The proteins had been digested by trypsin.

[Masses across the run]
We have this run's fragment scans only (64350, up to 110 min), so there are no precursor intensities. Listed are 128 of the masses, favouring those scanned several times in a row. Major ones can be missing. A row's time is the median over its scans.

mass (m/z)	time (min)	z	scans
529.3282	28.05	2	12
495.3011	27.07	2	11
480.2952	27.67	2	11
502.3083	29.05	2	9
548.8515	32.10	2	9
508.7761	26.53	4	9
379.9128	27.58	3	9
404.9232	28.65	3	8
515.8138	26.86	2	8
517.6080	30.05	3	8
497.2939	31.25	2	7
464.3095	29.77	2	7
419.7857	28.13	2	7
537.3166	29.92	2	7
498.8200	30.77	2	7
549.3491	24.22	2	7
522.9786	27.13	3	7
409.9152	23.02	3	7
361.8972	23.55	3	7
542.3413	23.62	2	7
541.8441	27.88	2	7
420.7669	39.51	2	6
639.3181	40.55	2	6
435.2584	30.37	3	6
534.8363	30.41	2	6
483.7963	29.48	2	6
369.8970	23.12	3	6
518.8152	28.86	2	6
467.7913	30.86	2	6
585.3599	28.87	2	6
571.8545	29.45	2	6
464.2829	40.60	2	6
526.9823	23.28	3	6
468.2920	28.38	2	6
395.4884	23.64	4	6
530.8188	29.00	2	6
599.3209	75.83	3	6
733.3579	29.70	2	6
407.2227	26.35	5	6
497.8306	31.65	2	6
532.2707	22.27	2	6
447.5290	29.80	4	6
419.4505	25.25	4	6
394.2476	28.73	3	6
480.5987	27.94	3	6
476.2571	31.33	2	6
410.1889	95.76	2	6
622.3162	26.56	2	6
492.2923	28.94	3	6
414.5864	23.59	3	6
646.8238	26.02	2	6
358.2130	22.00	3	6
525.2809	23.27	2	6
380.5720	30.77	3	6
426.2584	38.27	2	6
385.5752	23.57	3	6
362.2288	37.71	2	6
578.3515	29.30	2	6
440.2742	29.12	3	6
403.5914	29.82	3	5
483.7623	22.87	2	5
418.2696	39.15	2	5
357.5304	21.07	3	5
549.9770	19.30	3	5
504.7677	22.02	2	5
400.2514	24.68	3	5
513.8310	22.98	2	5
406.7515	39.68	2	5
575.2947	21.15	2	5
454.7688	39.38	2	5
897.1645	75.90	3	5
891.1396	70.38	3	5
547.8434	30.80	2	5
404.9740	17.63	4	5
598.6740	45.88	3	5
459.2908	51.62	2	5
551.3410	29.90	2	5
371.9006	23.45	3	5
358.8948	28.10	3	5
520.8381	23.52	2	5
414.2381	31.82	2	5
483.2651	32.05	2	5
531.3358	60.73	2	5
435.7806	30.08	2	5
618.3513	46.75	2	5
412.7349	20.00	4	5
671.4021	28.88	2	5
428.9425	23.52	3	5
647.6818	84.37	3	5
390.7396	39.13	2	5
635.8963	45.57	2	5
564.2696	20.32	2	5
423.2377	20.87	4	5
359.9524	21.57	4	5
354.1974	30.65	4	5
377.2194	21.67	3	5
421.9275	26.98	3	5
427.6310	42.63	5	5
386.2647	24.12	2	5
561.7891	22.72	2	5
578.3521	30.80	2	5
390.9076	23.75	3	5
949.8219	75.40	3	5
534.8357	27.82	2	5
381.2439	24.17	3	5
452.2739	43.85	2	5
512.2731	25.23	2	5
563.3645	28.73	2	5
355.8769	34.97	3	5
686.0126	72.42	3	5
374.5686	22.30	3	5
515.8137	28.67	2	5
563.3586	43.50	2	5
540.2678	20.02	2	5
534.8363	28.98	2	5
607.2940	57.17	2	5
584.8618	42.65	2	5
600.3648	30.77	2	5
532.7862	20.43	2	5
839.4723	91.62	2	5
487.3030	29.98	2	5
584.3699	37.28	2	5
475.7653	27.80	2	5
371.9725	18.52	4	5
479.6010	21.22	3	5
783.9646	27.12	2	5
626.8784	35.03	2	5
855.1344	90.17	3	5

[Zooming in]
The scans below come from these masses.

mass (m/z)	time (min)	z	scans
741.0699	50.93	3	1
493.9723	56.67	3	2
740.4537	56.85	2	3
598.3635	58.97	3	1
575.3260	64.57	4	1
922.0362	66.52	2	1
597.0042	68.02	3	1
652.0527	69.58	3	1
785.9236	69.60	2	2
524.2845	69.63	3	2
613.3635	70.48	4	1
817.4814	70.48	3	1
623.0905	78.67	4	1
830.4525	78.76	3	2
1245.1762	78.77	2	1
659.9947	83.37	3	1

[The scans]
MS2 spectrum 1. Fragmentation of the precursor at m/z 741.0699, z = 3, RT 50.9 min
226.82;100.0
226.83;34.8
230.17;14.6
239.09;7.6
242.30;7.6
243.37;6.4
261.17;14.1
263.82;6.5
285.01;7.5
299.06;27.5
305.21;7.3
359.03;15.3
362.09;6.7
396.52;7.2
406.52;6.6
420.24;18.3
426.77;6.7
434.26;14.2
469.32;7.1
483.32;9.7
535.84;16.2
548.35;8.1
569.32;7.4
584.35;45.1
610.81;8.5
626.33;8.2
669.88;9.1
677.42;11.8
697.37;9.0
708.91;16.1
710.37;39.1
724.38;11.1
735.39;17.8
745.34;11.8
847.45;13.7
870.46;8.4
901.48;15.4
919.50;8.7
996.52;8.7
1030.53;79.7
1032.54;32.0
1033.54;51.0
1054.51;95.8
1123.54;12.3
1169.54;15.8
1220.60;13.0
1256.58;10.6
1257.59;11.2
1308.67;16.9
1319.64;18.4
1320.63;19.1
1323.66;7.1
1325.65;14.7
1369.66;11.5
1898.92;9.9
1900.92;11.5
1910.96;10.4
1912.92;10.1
Top candidate: [+304.2071]-DK[+304.2071]ISN[+0.9840]GNWQSHIGR [confident]
Peak labels: intact tag at 305.21, b1 at 420.24, b2++ at 426.77, b3++ at 483.32, y5 at 569.32, b5++ at 584.35, b7++ at 669.88, y6 at 697.37, precursor-NH3+++ at 735.39, b10++ at 870.46, y13++ at 901.48, y9 at 1054.51, y10 at 1169.54, y11 at 1256.58, y11 M+1 at 1257.59, y12 at 1369.66

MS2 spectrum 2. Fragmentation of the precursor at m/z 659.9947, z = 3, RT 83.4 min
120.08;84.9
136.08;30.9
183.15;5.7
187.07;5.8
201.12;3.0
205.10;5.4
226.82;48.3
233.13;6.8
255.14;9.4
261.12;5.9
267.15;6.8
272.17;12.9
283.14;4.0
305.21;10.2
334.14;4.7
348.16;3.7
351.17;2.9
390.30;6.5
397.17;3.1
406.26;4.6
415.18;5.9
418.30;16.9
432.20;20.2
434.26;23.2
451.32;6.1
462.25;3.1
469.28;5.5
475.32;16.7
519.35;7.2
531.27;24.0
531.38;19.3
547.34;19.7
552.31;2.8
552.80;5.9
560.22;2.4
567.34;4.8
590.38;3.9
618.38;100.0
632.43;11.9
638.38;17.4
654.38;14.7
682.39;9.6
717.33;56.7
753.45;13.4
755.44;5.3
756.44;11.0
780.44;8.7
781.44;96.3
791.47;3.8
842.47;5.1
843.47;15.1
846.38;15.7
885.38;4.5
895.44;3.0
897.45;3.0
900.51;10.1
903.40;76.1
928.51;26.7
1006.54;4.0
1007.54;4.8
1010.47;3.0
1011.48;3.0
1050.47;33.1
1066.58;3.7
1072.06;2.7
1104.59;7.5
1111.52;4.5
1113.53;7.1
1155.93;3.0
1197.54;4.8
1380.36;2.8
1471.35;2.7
Top candidate: [+304.2071]-EIAYFFGEGEVC[+57.0215]PR [confident]
Peak labels: immonium F at 120.08, immonium Y at 136.08, int(GE) at 187.07, int(FG) at 205.10, y2-NH3 at 255.14, y2 at 272.17, intact tag at 305.21, int(FGE) at 334.14, a1 at 406.26, y3-NH3 at 415.18, y3 at 432.20, b1 at 434.26, a2 at 519.35, y4 at 531.27, b2 at 547.34, a3 at 590.38, b3 at 618.38, y6 at 717.33, a4 at 753.45, b4 at 781.44, y7 at 846.38, y8-H2O at 885.38, a5 at 900.51, y8 at 903.40, b5 at 928.51, y9 at 1050.47, y10 at 1197.54

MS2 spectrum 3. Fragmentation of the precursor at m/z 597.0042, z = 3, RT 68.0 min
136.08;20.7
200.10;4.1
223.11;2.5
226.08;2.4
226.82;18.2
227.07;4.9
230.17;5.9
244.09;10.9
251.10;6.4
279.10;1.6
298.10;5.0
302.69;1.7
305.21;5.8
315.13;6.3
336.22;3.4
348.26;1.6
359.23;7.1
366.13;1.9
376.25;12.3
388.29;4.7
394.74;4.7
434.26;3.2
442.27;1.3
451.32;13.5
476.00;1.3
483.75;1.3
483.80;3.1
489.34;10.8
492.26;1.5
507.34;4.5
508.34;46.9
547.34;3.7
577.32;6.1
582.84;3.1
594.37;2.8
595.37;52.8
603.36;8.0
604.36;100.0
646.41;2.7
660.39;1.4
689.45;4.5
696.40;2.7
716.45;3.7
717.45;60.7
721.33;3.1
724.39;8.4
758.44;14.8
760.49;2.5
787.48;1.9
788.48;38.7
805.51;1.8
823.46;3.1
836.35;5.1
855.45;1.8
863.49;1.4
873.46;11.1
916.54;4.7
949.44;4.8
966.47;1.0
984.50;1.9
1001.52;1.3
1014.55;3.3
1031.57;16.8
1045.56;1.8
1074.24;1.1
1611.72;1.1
Top candidate: [+304.2071]-ALDLAQDYSGK[+304.2071] [confident]
Peak labels: immonium Y at 136.08, int(AQ) at 200.10, int(YS-CO) at 223.11, int(QD) at 244.09, int(YS) at 251.10, int(DY) at 279.10, intact tag at 305.21, int(AQD) at 315.13, a1 at 348.26, int(DYS) at 366.13, b1 at 376.25, y1 at 451.32, b2 at 489.34, y6-H2O++ at 492.26, y2 at 508.34, y3 at 595.37, b3 at 604.36, a4 at 689.45, b4 at 717.45, y4 at 758.44, a5 at 760.49, b5 at 788.48, y5-H2O at 855.45, y5 at 873.46, b6 at 916.54, y6-NH3 at 984.50, y6 at 1001.52, b7-NH3 at 1014.55, b7 at 1031.57

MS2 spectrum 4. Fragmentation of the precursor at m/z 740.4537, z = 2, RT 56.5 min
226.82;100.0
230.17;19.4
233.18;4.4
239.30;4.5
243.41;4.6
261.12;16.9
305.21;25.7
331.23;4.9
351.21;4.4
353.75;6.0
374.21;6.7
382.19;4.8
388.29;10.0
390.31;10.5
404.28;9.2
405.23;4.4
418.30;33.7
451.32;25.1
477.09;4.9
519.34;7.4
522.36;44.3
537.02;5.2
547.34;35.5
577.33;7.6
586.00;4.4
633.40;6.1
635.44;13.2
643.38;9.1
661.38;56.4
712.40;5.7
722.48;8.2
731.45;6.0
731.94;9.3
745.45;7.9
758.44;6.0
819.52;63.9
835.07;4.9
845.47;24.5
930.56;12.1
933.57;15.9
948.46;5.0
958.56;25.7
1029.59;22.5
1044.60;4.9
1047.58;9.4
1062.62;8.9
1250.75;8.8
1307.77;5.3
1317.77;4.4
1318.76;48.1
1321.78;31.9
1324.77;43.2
Top candidate: [+304.2071]-LENPSIAK[+304.2071] [confident]
Peak labels: intact tag at 305.21, a1 at 390.31, b1 at 418.30, y1 at 451.32, a2 at 519.34, y2 at 522.36, b2 at 547.34, a3 at 633.40, y3 at 635.44, b3-H2O at 643.38, b3 at 661.38, y4 at 722.48, precursor-H2O++ at 731.45, precursor-NH3++ at 731.94, b4 at 758.44, y5 at 819.52, b5 at 845.47, a6 at 930.56, y6 at 933.57, b6 at 958.56, b7 at 1029.59, y7-H2O at 1044.60, y7 at 1062.62

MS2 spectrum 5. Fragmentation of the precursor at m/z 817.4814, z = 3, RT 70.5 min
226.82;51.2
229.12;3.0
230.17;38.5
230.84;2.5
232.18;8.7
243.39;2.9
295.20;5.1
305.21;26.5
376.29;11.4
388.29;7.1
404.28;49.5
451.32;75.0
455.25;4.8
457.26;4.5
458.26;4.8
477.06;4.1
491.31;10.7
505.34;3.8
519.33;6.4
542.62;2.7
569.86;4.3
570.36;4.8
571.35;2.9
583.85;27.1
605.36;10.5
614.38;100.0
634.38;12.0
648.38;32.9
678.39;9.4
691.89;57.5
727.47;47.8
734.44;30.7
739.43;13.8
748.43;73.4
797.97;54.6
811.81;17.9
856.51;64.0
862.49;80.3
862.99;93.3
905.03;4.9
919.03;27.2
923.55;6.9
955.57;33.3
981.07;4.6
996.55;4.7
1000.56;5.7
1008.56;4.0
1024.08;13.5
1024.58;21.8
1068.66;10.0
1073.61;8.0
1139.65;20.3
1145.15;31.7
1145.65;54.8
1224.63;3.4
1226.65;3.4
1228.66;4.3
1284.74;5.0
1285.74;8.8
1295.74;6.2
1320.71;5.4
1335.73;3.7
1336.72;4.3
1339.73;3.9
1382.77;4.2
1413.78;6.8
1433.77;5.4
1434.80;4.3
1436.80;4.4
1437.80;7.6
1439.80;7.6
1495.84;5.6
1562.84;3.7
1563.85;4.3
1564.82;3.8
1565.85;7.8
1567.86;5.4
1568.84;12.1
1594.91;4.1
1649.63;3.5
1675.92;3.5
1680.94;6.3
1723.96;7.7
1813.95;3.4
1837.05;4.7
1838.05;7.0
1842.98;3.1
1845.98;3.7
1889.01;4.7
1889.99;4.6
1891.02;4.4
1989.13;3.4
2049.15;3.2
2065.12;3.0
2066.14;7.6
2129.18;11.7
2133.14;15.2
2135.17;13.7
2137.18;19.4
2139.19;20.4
Top candidate: [+304.2071]-VSNK[+304.2071]EESLVEIYK[+304.2071] [confident]
Peak labels: int(VE) at 229.12, intact tag at 305.21, a1 at 376.29, b1 at 404.28, y1 at 451.32, b2 at 491.31, b4++ at 519.33, b5++ at 583.85, b3 at 605.36, y2 at 614.38, int(SNK[+304.2071]) at 634.38, b6++ at 648.38, b7++ at 691.89, y3 at 727.47, b8-H2O++ at 739.43, b8++ at 748.43, b9++ at 797.97, precursor-NH3+++ at 811.81, y4 at 856.51, b10++ at 862.49, b10++ M+1 at 862.99, b11++ at 919.03, y10++ at 923.55, y5 at 955.57, b12++ at 1000.56, y12++ at 1024.08, y12++ M+1 at 1024.58, y6 at 1068.66, y8 at 1284.74, b6 at 1295.74, b7 at 1382.77, y9 at 1413.78, b9 at 1594.91, b10 at 1723.96, b11 at 1837.05, b11 M+1 at 1838.05

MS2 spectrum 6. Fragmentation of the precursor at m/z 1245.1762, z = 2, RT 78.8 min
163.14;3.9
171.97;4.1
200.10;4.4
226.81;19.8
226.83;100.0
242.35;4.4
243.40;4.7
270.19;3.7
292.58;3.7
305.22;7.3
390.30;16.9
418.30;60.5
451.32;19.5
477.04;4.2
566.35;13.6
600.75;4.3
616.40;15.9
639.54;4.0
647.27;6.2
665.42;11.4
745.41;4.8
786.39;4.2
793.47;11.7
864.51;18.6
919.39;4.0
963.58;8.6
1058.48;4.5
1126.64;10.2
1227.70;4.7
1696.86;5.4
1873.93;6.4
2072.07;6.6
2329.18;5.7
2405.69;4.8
Top candidate: [+304.2071]-LPTPEEYQTYVAQVDK[+304.2071] [confident]
Peak labels: int(AQ) at 200.10, intact tag at 305.22, a1 at 390.30, b1 at 418.30, y1 at 451.32, y2 at 566.35, b3 at 616.40, int(PEEYQ) at 647.27, y3 at 665.42, y4 at 793.47, y5 at 864.51, y6 at 963.58, y7 at 1126.64, y8 at 1227.70, y15 at 2072.07

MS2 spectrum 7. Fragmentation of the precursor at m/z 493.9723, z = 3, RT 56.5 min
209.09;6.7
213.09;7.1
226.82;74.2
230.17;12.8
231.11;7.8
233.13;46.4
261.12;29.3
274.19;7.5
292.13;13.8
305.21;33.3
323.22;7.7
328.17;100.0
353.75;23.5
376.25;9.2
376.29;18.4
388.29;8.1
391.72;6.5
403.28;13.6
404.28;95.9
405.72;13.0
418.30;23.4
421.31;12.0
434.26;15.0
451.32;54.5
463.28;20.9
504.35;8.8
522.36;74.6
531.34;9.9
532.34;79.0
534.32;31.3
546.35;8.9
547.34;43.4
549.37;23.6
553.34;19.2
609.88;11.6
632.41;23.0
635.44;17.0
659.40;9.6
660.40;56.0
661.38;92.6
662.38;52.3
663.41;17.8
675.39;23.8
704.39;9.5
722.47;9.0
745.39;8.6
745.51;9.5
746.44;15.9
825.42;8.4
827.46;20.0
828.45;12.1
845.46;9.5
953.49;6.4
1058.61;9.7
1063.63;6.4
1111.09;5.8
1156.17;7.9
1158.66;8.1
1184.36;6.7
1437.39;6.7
The same neutral mass as scan 4, at another charge and at about the same time. Shared peaks include that scan's b1, b2, b3, b5, y1, y2, y3 and y4.
Top candidate: [+304.2071]-LENPSIAK[+304.2071] [confident]
Peak labels: intact tag at 305.21, b1 at 418.30, y1 at 451.32, y2-H2O at 504.35, y2 at 522.36, b2 at 547.34, y3 at 635.44, b3 at 661.38, y4 at 722.47, b5-H2O at 827.46, b5-NH3 at 828.45, b5 at 845.46

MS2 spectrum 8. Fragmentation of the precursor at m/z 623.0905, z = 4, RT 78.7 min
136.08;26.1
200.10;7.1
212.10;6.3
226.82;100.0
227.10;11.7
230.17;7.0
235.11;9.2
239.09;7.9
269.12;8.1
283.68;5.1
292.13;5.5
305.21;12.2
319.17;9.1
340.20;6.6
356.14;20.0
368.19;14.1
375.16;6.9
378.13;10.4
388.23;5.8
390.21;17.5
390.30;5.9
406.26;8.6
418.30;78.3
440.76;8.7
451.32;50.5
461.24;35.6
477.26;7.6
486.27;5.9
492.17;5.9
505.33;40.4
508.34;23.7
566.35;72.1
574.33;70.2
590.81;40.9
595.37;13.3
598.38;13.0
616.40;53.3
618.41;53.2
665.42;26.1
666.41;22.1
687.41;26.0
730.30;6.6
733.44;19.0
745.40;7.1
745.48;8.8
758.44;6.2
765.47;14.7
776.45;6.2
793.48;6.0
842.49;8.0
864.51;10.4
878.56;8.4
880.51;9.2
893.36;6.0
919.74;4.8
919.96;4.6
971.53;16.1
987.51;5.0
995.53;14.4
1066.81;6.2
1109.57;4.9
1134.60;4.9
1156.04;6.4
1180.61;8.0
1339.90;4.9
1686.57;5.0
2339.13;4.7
The same neutral mass as scan 6, at another charge and at about the same time. Recurring here: that scan's b1, b3, y1, y2, y3, y4 and y5.
Top candidate: [+304.2071]-LPTPEEYQTYVAQVDK[+304.2071] [confident]
Peak labels: immonium Y at 136.08, y2++ at 283.68, intact tag at 305.21, int(PEE) at 356.14, y4-H2O++ at 388.23, a1 at 390.30, b1 at 418.30, y1 at 451.32, y2 at 566.35, b3-H2O at 598.38, b3 at 616.40, y3 at 665.42, y4-NH3 at 776.45, y4 at 793.48, b5 at 842.49, y5 at 864.51, b6 at 971.53, b7 at 1134.60

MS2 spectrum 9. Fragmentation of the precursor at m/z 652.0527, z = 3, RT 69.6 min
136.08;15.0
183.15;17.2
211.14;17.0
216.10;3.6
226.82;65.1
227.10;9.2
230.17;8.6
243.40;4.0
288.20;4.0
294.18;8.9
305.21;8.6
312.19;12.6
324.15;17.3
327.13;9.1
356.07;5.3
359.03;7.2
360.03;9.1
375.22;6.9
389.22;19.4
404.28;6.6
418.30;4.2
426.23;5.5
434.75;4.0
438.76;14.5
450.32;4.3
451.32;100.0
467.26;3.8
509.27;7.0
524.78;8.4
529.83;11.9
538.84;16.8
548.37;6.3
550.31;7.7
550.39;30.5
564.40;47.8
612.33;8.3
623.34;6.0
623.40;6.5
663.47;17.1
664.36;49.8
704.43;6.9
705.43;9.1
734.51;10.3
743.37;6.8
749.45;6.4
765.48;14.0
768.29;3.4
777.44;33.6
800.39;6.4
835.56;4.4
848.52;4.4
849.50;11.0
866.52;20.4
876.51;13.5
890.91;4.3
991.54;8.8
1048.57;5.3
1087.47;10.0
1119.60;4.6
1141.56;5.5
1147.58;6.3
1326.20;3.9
Top candidate: [+304.2071]-SSANIVN[+0.9840]GATAVIK[+304.2071] [confident]
Peak labels: intact tag at 305.21, y1 at 451.32, b3 at 550.31, y2 at 564.40, y3 at 663.47, b4 at 664.36, y4 at 734.51, a5 at 749.45, b5 at 777.44, y5 at 835.56, b6 at 876.51, b7 at 991.54, b8 at 1048.57, b9 at 1119.60

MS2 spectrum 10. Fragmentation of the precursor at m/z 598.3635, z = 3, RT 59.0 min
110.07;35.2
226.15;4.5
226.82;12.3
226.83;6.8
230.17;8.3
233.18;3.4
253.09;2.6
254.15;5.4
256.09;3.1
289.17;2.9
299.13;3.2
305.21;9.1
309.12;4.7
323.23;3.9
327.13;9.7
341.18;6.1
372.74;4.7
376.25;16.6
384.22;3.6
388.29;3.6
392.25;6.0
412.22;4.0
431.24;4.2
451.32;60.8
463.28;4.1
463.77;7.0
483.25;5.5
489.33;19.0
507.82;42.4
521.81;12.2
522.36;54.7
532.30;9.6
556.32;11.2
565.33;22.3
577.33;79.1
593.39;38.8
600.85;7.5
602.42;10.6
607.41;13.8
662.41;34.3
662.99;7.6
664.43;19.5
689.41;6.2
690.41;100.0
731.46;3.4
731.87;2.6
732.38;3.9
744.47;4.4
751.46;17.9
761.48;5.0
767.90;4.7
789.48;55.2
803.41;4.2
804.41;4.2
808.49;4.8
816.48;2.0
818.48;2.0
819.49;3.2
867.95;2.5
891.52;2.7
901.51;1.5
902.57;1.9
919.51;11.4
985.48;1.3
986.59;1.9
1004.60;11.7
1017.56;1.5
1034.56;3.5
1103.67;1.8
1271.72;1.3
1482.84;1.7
Top candidate: [+304.2071]-SAGGIVLT[-18.0106]GSAAAK[+304.2071] [fairly confident]
Peak labels: int(LT[-18.0106]G) at 254.15, int(T[-18.0106]GSA) at 299.13, intact tag at 305.21, int(LT[-18.0106]GS) at 341.18, b1 at 392.25, y1 at 451.32, b2 at 463.28, y2 at 522.36, b4 at 577.33, y3 at 593.39, a5 at 662.41, y4 at 664.43, b5 at 690.41, y5 at 751.46, a6 at 761.48, b6 at 789.48, y6 at 808.49, y7 at 891.52, b7 at 902.57, y8-H2O at 986.59, y8 at 1004.60, y9 at 1103.67, b12 at 1271.72

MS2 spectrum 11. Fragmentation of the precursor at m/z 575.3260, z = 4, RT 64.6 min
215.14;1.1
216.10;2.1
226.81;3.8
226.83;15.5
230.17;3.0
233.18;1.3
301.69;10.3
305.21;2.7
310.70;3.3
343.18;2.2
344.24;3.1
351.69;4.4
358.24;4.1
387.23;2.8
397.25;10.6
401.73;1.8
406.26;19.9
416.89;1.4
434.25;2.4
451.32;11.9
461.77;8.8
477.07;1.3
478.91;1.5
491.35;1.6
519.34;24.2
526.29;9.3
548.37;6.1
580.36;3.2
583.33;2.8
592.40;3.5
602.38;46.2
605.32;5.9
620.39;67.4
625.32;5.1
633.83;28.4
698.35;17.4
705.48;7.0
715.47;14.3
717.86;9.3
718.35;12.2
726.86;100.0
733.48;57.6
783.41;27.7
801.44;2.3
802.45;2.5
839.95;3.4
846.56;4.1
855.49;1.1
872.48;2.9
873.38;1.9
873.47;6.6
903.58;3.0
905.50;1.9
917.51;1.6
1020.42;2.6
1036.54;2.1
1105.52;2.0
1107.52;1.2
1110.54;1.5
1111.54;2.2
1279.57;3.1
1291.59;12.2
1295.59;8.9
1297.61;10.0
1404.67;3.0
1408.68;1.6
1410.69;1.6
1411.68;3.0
Top candidate: [+304.2071]-TLTLLGENTEEGREK[+304.2071] [confident]
Peak labels: int(LT) at 215.14, int(NT) at 216.10, intact tag at 305.21, y4++ at 397.25, b1 at 406.26, y1 at 451.32, y5++ at 461.77, a2 at 491.35, b2 at 519.34, y6++ at 526.29, y2 at 580.36, a3 at 592.40, b3-H2O at 602.38, b3 at 620.39, y8-NH3++ at 625.32, y8++ at 633.83, y9++ at 698.35, a4 at 705.48, b4-H2O at 715.47, y10-H2O++ at 717.86, y10-NH3++ at 718.35, y10++ at 726.86, b4 at 733.48, y11++ at 783.41, y12++ at 839.95, b5 at 846.56, b6 at 903.58, y5-NH3 at 905.50

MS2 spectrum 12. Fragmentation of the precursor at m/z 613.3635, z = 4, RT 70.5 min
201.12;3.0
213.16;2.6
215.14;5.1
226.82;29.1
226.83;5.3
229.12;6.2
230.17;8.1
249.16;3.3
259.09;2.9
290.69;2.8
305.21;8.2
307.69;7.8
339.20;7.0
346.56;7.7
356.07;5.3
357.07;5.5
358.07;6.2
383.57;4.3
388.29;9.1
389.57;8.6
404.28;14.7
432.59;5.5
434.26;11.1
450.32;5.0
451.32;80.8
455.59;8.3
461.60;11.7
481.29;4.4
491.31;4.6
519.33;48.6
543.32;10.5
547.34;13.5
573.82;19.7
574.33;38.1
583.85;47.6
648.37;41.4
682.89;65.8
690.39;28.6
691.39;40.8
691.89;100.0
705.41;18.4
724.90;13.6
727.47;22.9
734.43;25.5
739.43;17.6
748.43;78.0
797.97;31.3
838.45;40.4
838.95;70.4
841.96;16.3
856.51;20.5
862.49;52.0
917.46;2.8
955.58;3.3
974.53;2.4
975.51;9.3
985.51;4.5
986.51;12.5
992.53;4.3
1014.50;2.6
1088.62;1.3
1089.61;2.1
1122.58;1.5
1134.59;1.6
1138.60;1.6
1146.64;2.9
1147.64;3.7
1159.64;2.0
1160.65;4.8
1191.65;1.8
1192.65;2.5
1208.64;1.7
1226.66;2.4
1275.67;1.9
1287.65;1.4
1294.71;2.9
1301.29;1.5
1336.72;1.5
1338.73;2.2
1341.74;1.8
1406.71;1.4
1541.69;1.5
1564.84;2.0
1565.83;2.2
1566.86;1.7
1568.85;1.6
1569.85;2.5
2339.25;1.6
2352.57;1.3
The same neutral mass as scan 5, in a different charge state and at about the same time. Shared peaks include that scan's b7++, b8++, b9++, b10++, y1, y3, y4 and y5.
Top candidate: [+304.2071]-VSNK[+304.2071]EESLVEIYK[+304.2071] [confident]
Peak labels: int(SL) at 201.12, int(LV) at 213.16, int(VE) at 229.12, int(EE) at 259.09, intact tag at 305.21, y2++ at 307.69, b1 at 404.28, y1 at 451.32, b2 at 491.31, b4++ at 519.33, b5++ at 583.85, b6++ at 648.37, b7-H2O++ at 682.89, int(K[+304.2071]EE) at 691.39, b7++ at 691.89, y3 at 727.47, b8-H2O++ at 739.43, b8++ at 748.43, b9++ at 797.97, y4 at 856.51, b10++ at 862.49, y5 at 955.58

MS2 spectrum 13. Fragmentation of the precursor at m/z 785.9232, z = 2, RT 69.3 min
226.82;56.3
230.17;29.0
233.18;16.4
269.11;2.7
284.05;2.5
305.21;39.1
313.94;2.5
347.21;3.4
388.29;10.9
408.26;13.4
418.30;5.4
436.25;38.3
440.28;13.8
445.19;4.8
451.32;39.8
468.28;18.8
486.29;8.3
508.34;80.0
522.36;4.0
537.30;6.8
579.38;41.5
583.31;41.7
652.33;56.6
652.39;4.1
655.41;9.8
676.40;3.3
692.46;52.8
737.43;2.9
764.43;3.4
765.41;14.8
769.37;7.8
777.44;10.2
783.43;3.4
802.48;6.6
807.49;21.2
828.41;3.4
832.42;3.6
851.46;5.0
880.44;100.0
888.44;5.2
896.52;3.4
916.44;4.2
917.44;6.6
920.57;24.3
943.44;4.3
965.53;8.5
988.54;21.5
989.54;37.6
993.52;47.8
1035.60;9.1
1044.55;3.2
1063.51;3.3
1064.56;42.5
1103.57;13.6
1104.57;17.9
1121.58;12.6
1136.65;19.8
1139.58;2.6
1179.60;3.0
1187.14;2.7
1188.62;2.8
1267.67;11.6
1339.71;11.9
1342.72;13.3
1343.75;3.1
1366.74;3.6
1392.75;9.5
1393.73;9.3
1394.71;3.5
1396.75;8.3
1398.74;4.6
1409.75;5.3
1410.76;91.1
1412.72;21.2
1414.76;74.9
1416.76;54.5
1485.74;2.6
Top candidate: [+304.2071]-YN[+0.9840]GEFFGK[+304.2071] [confident]
Peak labels: intact tag at 305.21, a1 at 440.28, y1 at 451.32, b1 at 468.28, y2 at 508.34, b2 at 583.31, y3 at 655.41, b4 at 769.37, y4 at 802.48, a5 at 888.44, b5 at 916.44, y6 at 988.54, b6 at 1063.51, y7 at 1103.57, y7 M+1 at 1104.57

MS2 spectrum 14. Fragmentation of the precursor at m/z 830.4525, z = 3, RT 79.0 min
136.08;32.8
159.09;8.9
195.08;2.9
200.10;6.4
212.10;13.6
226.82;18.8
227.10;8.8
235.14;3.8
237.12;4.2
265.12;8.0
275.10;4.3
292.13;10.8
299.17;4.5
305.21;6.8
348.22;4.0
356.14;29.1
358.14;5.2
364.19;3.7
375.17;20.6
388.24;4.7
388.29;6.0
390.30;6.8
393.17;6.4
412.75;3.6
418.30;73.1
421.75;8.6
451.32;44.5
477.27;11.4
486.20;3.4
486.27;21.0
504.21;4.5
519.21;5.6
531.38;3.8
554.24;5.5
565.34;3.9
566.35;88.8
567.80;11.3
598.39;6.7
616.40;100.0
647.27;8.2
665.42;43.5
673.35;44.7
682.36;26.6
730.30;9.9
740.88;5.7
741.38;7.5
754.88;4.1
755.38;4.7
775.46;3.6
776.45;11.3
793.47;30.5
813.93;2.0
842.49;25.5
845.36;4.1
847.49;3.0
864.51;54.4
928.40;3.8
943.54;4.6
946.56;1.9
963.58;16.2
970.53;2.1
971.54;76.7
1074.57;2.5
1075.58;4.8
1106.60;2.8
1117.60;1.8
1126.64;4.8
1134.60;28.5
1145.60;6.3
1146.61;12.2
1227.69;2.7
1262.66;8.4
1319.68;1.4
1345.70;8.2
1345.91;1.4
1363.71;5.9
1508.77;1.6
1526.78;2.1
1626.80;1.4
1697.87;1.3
The same neutral mass as scan 6, in a different charge state and at about the same time. Recurring here: that scan's y1, y2, y3, y4, y5, y6, y7 and y8.
Top candidate: [+304.2071]-LPTPEEYQTYVAQVDK[+304.2071] [confident]
Peak labels: immonium Y at 136.08, int(AQ) at 200.10, int(PE) at 227.10, int(TY-CO) at 237.12, int(TY) at 265.12, int(YQ) at 292.13, int(VAQ) at 299.17, intact tag at 305.21, int(PEE) at 356.14, int(TYV) at 364.19, int(YQT-H2O) at 375.17, y4-H2O++ at 388.24, a1 at 390.30, int(YQT) at 393.17, b1 at 418.30, y1 at 451.32, int(PEEY) at 519.21, int(PTPEE) at 554.24, y2 at 566.35, b3-H2O at 598.39, b3 at 616.40, int(PEEYQ) at 647.27, y3 at 665.42, y4-H2O at 775.46, y4-NH3 at 776.45, y4 at 793.47, b5 at 842.49, y5-NH3 at 847.49, y5 at 864.51, a6 at 943.54, y6-NH3 at 946.56, y6 at 963.58, b6 at 971.54, a7 at 1106.60, y7 at 1126.64, b7 at 1134.60, y8 at 1227.69, b8 at 1262.66, b9-H2O at 1345.70, b9 at 1363.71, b10-H2O at 1508.77

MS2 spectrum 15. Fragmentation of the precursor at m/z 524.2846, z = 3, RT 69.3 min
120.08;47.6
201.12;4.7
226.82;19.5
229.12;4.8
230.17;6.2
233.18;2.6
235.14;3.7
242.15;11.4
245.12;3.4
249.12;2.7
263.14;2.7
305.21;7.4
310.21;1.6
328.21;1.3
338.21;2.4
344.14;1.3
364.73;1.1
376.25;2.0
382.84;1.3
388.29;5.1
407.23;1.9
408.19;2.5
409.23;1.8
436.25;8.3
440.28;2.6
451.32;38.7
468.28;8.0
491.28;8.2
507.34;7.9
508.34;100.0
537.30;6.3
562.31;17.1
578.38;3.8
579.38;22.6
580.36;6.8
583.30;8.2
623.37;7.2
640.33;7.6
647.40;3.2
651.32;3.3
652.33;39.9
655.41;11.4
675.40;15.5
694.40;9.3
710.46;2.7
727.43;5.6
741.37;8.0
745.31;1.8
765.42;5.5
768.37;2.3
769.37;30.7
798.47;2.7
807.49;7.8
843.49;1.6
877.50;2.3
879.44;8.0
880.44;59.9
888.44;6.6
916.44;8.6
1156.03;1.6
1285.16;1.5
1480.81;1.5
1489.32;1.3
Same neutral mass as scan 13, in a different charge state and at about the same time. Shared peaks include scan 13's b1, b2, b4, b5, y1, y2 and y3.
Top candidate: [+304.2071]-YN[+0.9840]GEFFGK[+304.2071] [confident]
Peak labels: immonium F at 120.08, intact tag at 305.21, y3++ at 328.21, a1 at 440.28, y1 at 451.32, b1 at 468.28, y2 at 508.34, b2 at 583.30, b3 at 640.33, y3 at 655.41, a4 at 741.37, b4 at 769.37, a5 at 888.44, b5 at 916.44

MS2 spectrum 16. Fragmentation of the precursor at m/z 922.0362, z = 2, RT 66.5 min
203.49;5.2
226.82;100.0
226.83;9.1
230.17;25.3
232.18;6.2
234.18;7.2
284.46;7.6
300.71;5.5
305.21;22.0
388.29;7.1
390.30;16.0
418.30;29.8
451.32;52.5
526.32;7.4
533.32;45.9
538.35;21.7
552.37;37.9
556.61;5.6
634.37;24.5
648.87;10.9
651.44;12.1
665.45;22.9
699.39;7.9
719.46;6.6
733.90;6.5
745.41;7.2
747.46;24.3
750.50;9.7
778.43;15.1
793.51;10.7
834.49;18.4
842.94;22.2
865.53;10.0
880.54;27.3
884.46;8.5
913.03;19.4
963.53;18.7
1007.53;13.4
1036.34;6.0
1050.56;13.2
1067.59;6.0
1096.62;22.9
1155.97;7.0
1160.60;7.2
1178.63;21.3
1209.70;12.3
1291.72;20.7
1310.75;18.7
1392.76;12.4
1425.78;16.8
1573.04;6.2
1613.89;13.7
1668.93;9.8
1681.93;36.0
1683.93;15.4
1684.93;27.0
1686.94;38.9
Top candidate: [+304.2071]-IDTLSESQLTK[+304.2071] [confident]
Peak labels: intact tag at 305.21, a1 at 390.30, b1 at 418.30, y1 at 451.32, b2 at 533.32, y2 at 552.37, b3 at 634.37, y3 at 665.45, a4 at 719.46, b4 at 747.46, y4 at 793.51, b5 at 834.49, y5 at 880.54, precursor-H2O++ at 913.03, b6 at 963.53, b7 at 1050.56, y7 at 1096.62, b8-H2O at 1160.60, b8 at 1178.63, y8 at 1209.70, b9 at 1291.72, y9 at 1310.75, b10 at 1392.76, y10 at 1425.78

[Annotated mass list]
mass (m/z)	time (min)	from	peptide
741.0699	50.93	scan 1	[+304.2071]-DK[+304.2071]ISN[+0.9840]GNWQSHIGR
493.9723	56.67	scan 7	[+304.2071]-LENPSIAK[+304.2071]
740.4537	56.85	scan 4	[+304.2071]-LENPSIAK[+304.2071]
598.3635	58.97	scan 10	[+304.2071]-SAGGIVLT[-18.0106]GSAAAK[+304.2071]
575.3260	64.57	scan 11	[+304.2071]-TLTLLGENTEEGREK[+304.2071]
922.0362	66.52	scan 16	[+304.2071]-IDTLSESQLTK[+304.2071]
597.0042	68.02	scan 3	[+304.2071]-ALDLAQDYSGK[+304.2071]
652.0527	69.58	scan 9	[+304.2071]-SSANIVN[+0.9840]GATAVIK[+304.2071]
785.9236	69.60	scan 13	[+304.2071]-YN[+0.9840]GEFFGK[+304.2071]
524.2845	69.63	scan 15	[+304.2071]-YN[+0.9840]GEFFGK[+304.2071]
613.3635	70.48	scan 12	[+304.2071]-VSNK[+304.2071]EESLVEIYK[+304.2071]
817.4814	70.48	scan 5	[+304.2071]-VSNK[+304.2071]EESLVEIYK[+304.2071]
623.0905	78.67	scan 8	[+304.2071]-LPTPEEYQTYVAQVDK[+304.2071]
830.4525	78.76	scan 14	[+304.2071]-LPTPEEYQTYVAQVDK[+304.2071]
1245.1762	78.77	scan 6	[+304.2071]-LPTPEEYQTYVAQVDK[+304.2071]
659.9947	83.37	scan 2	[+304.2071]-EIAYFFGEGEVC[+57.0215]PR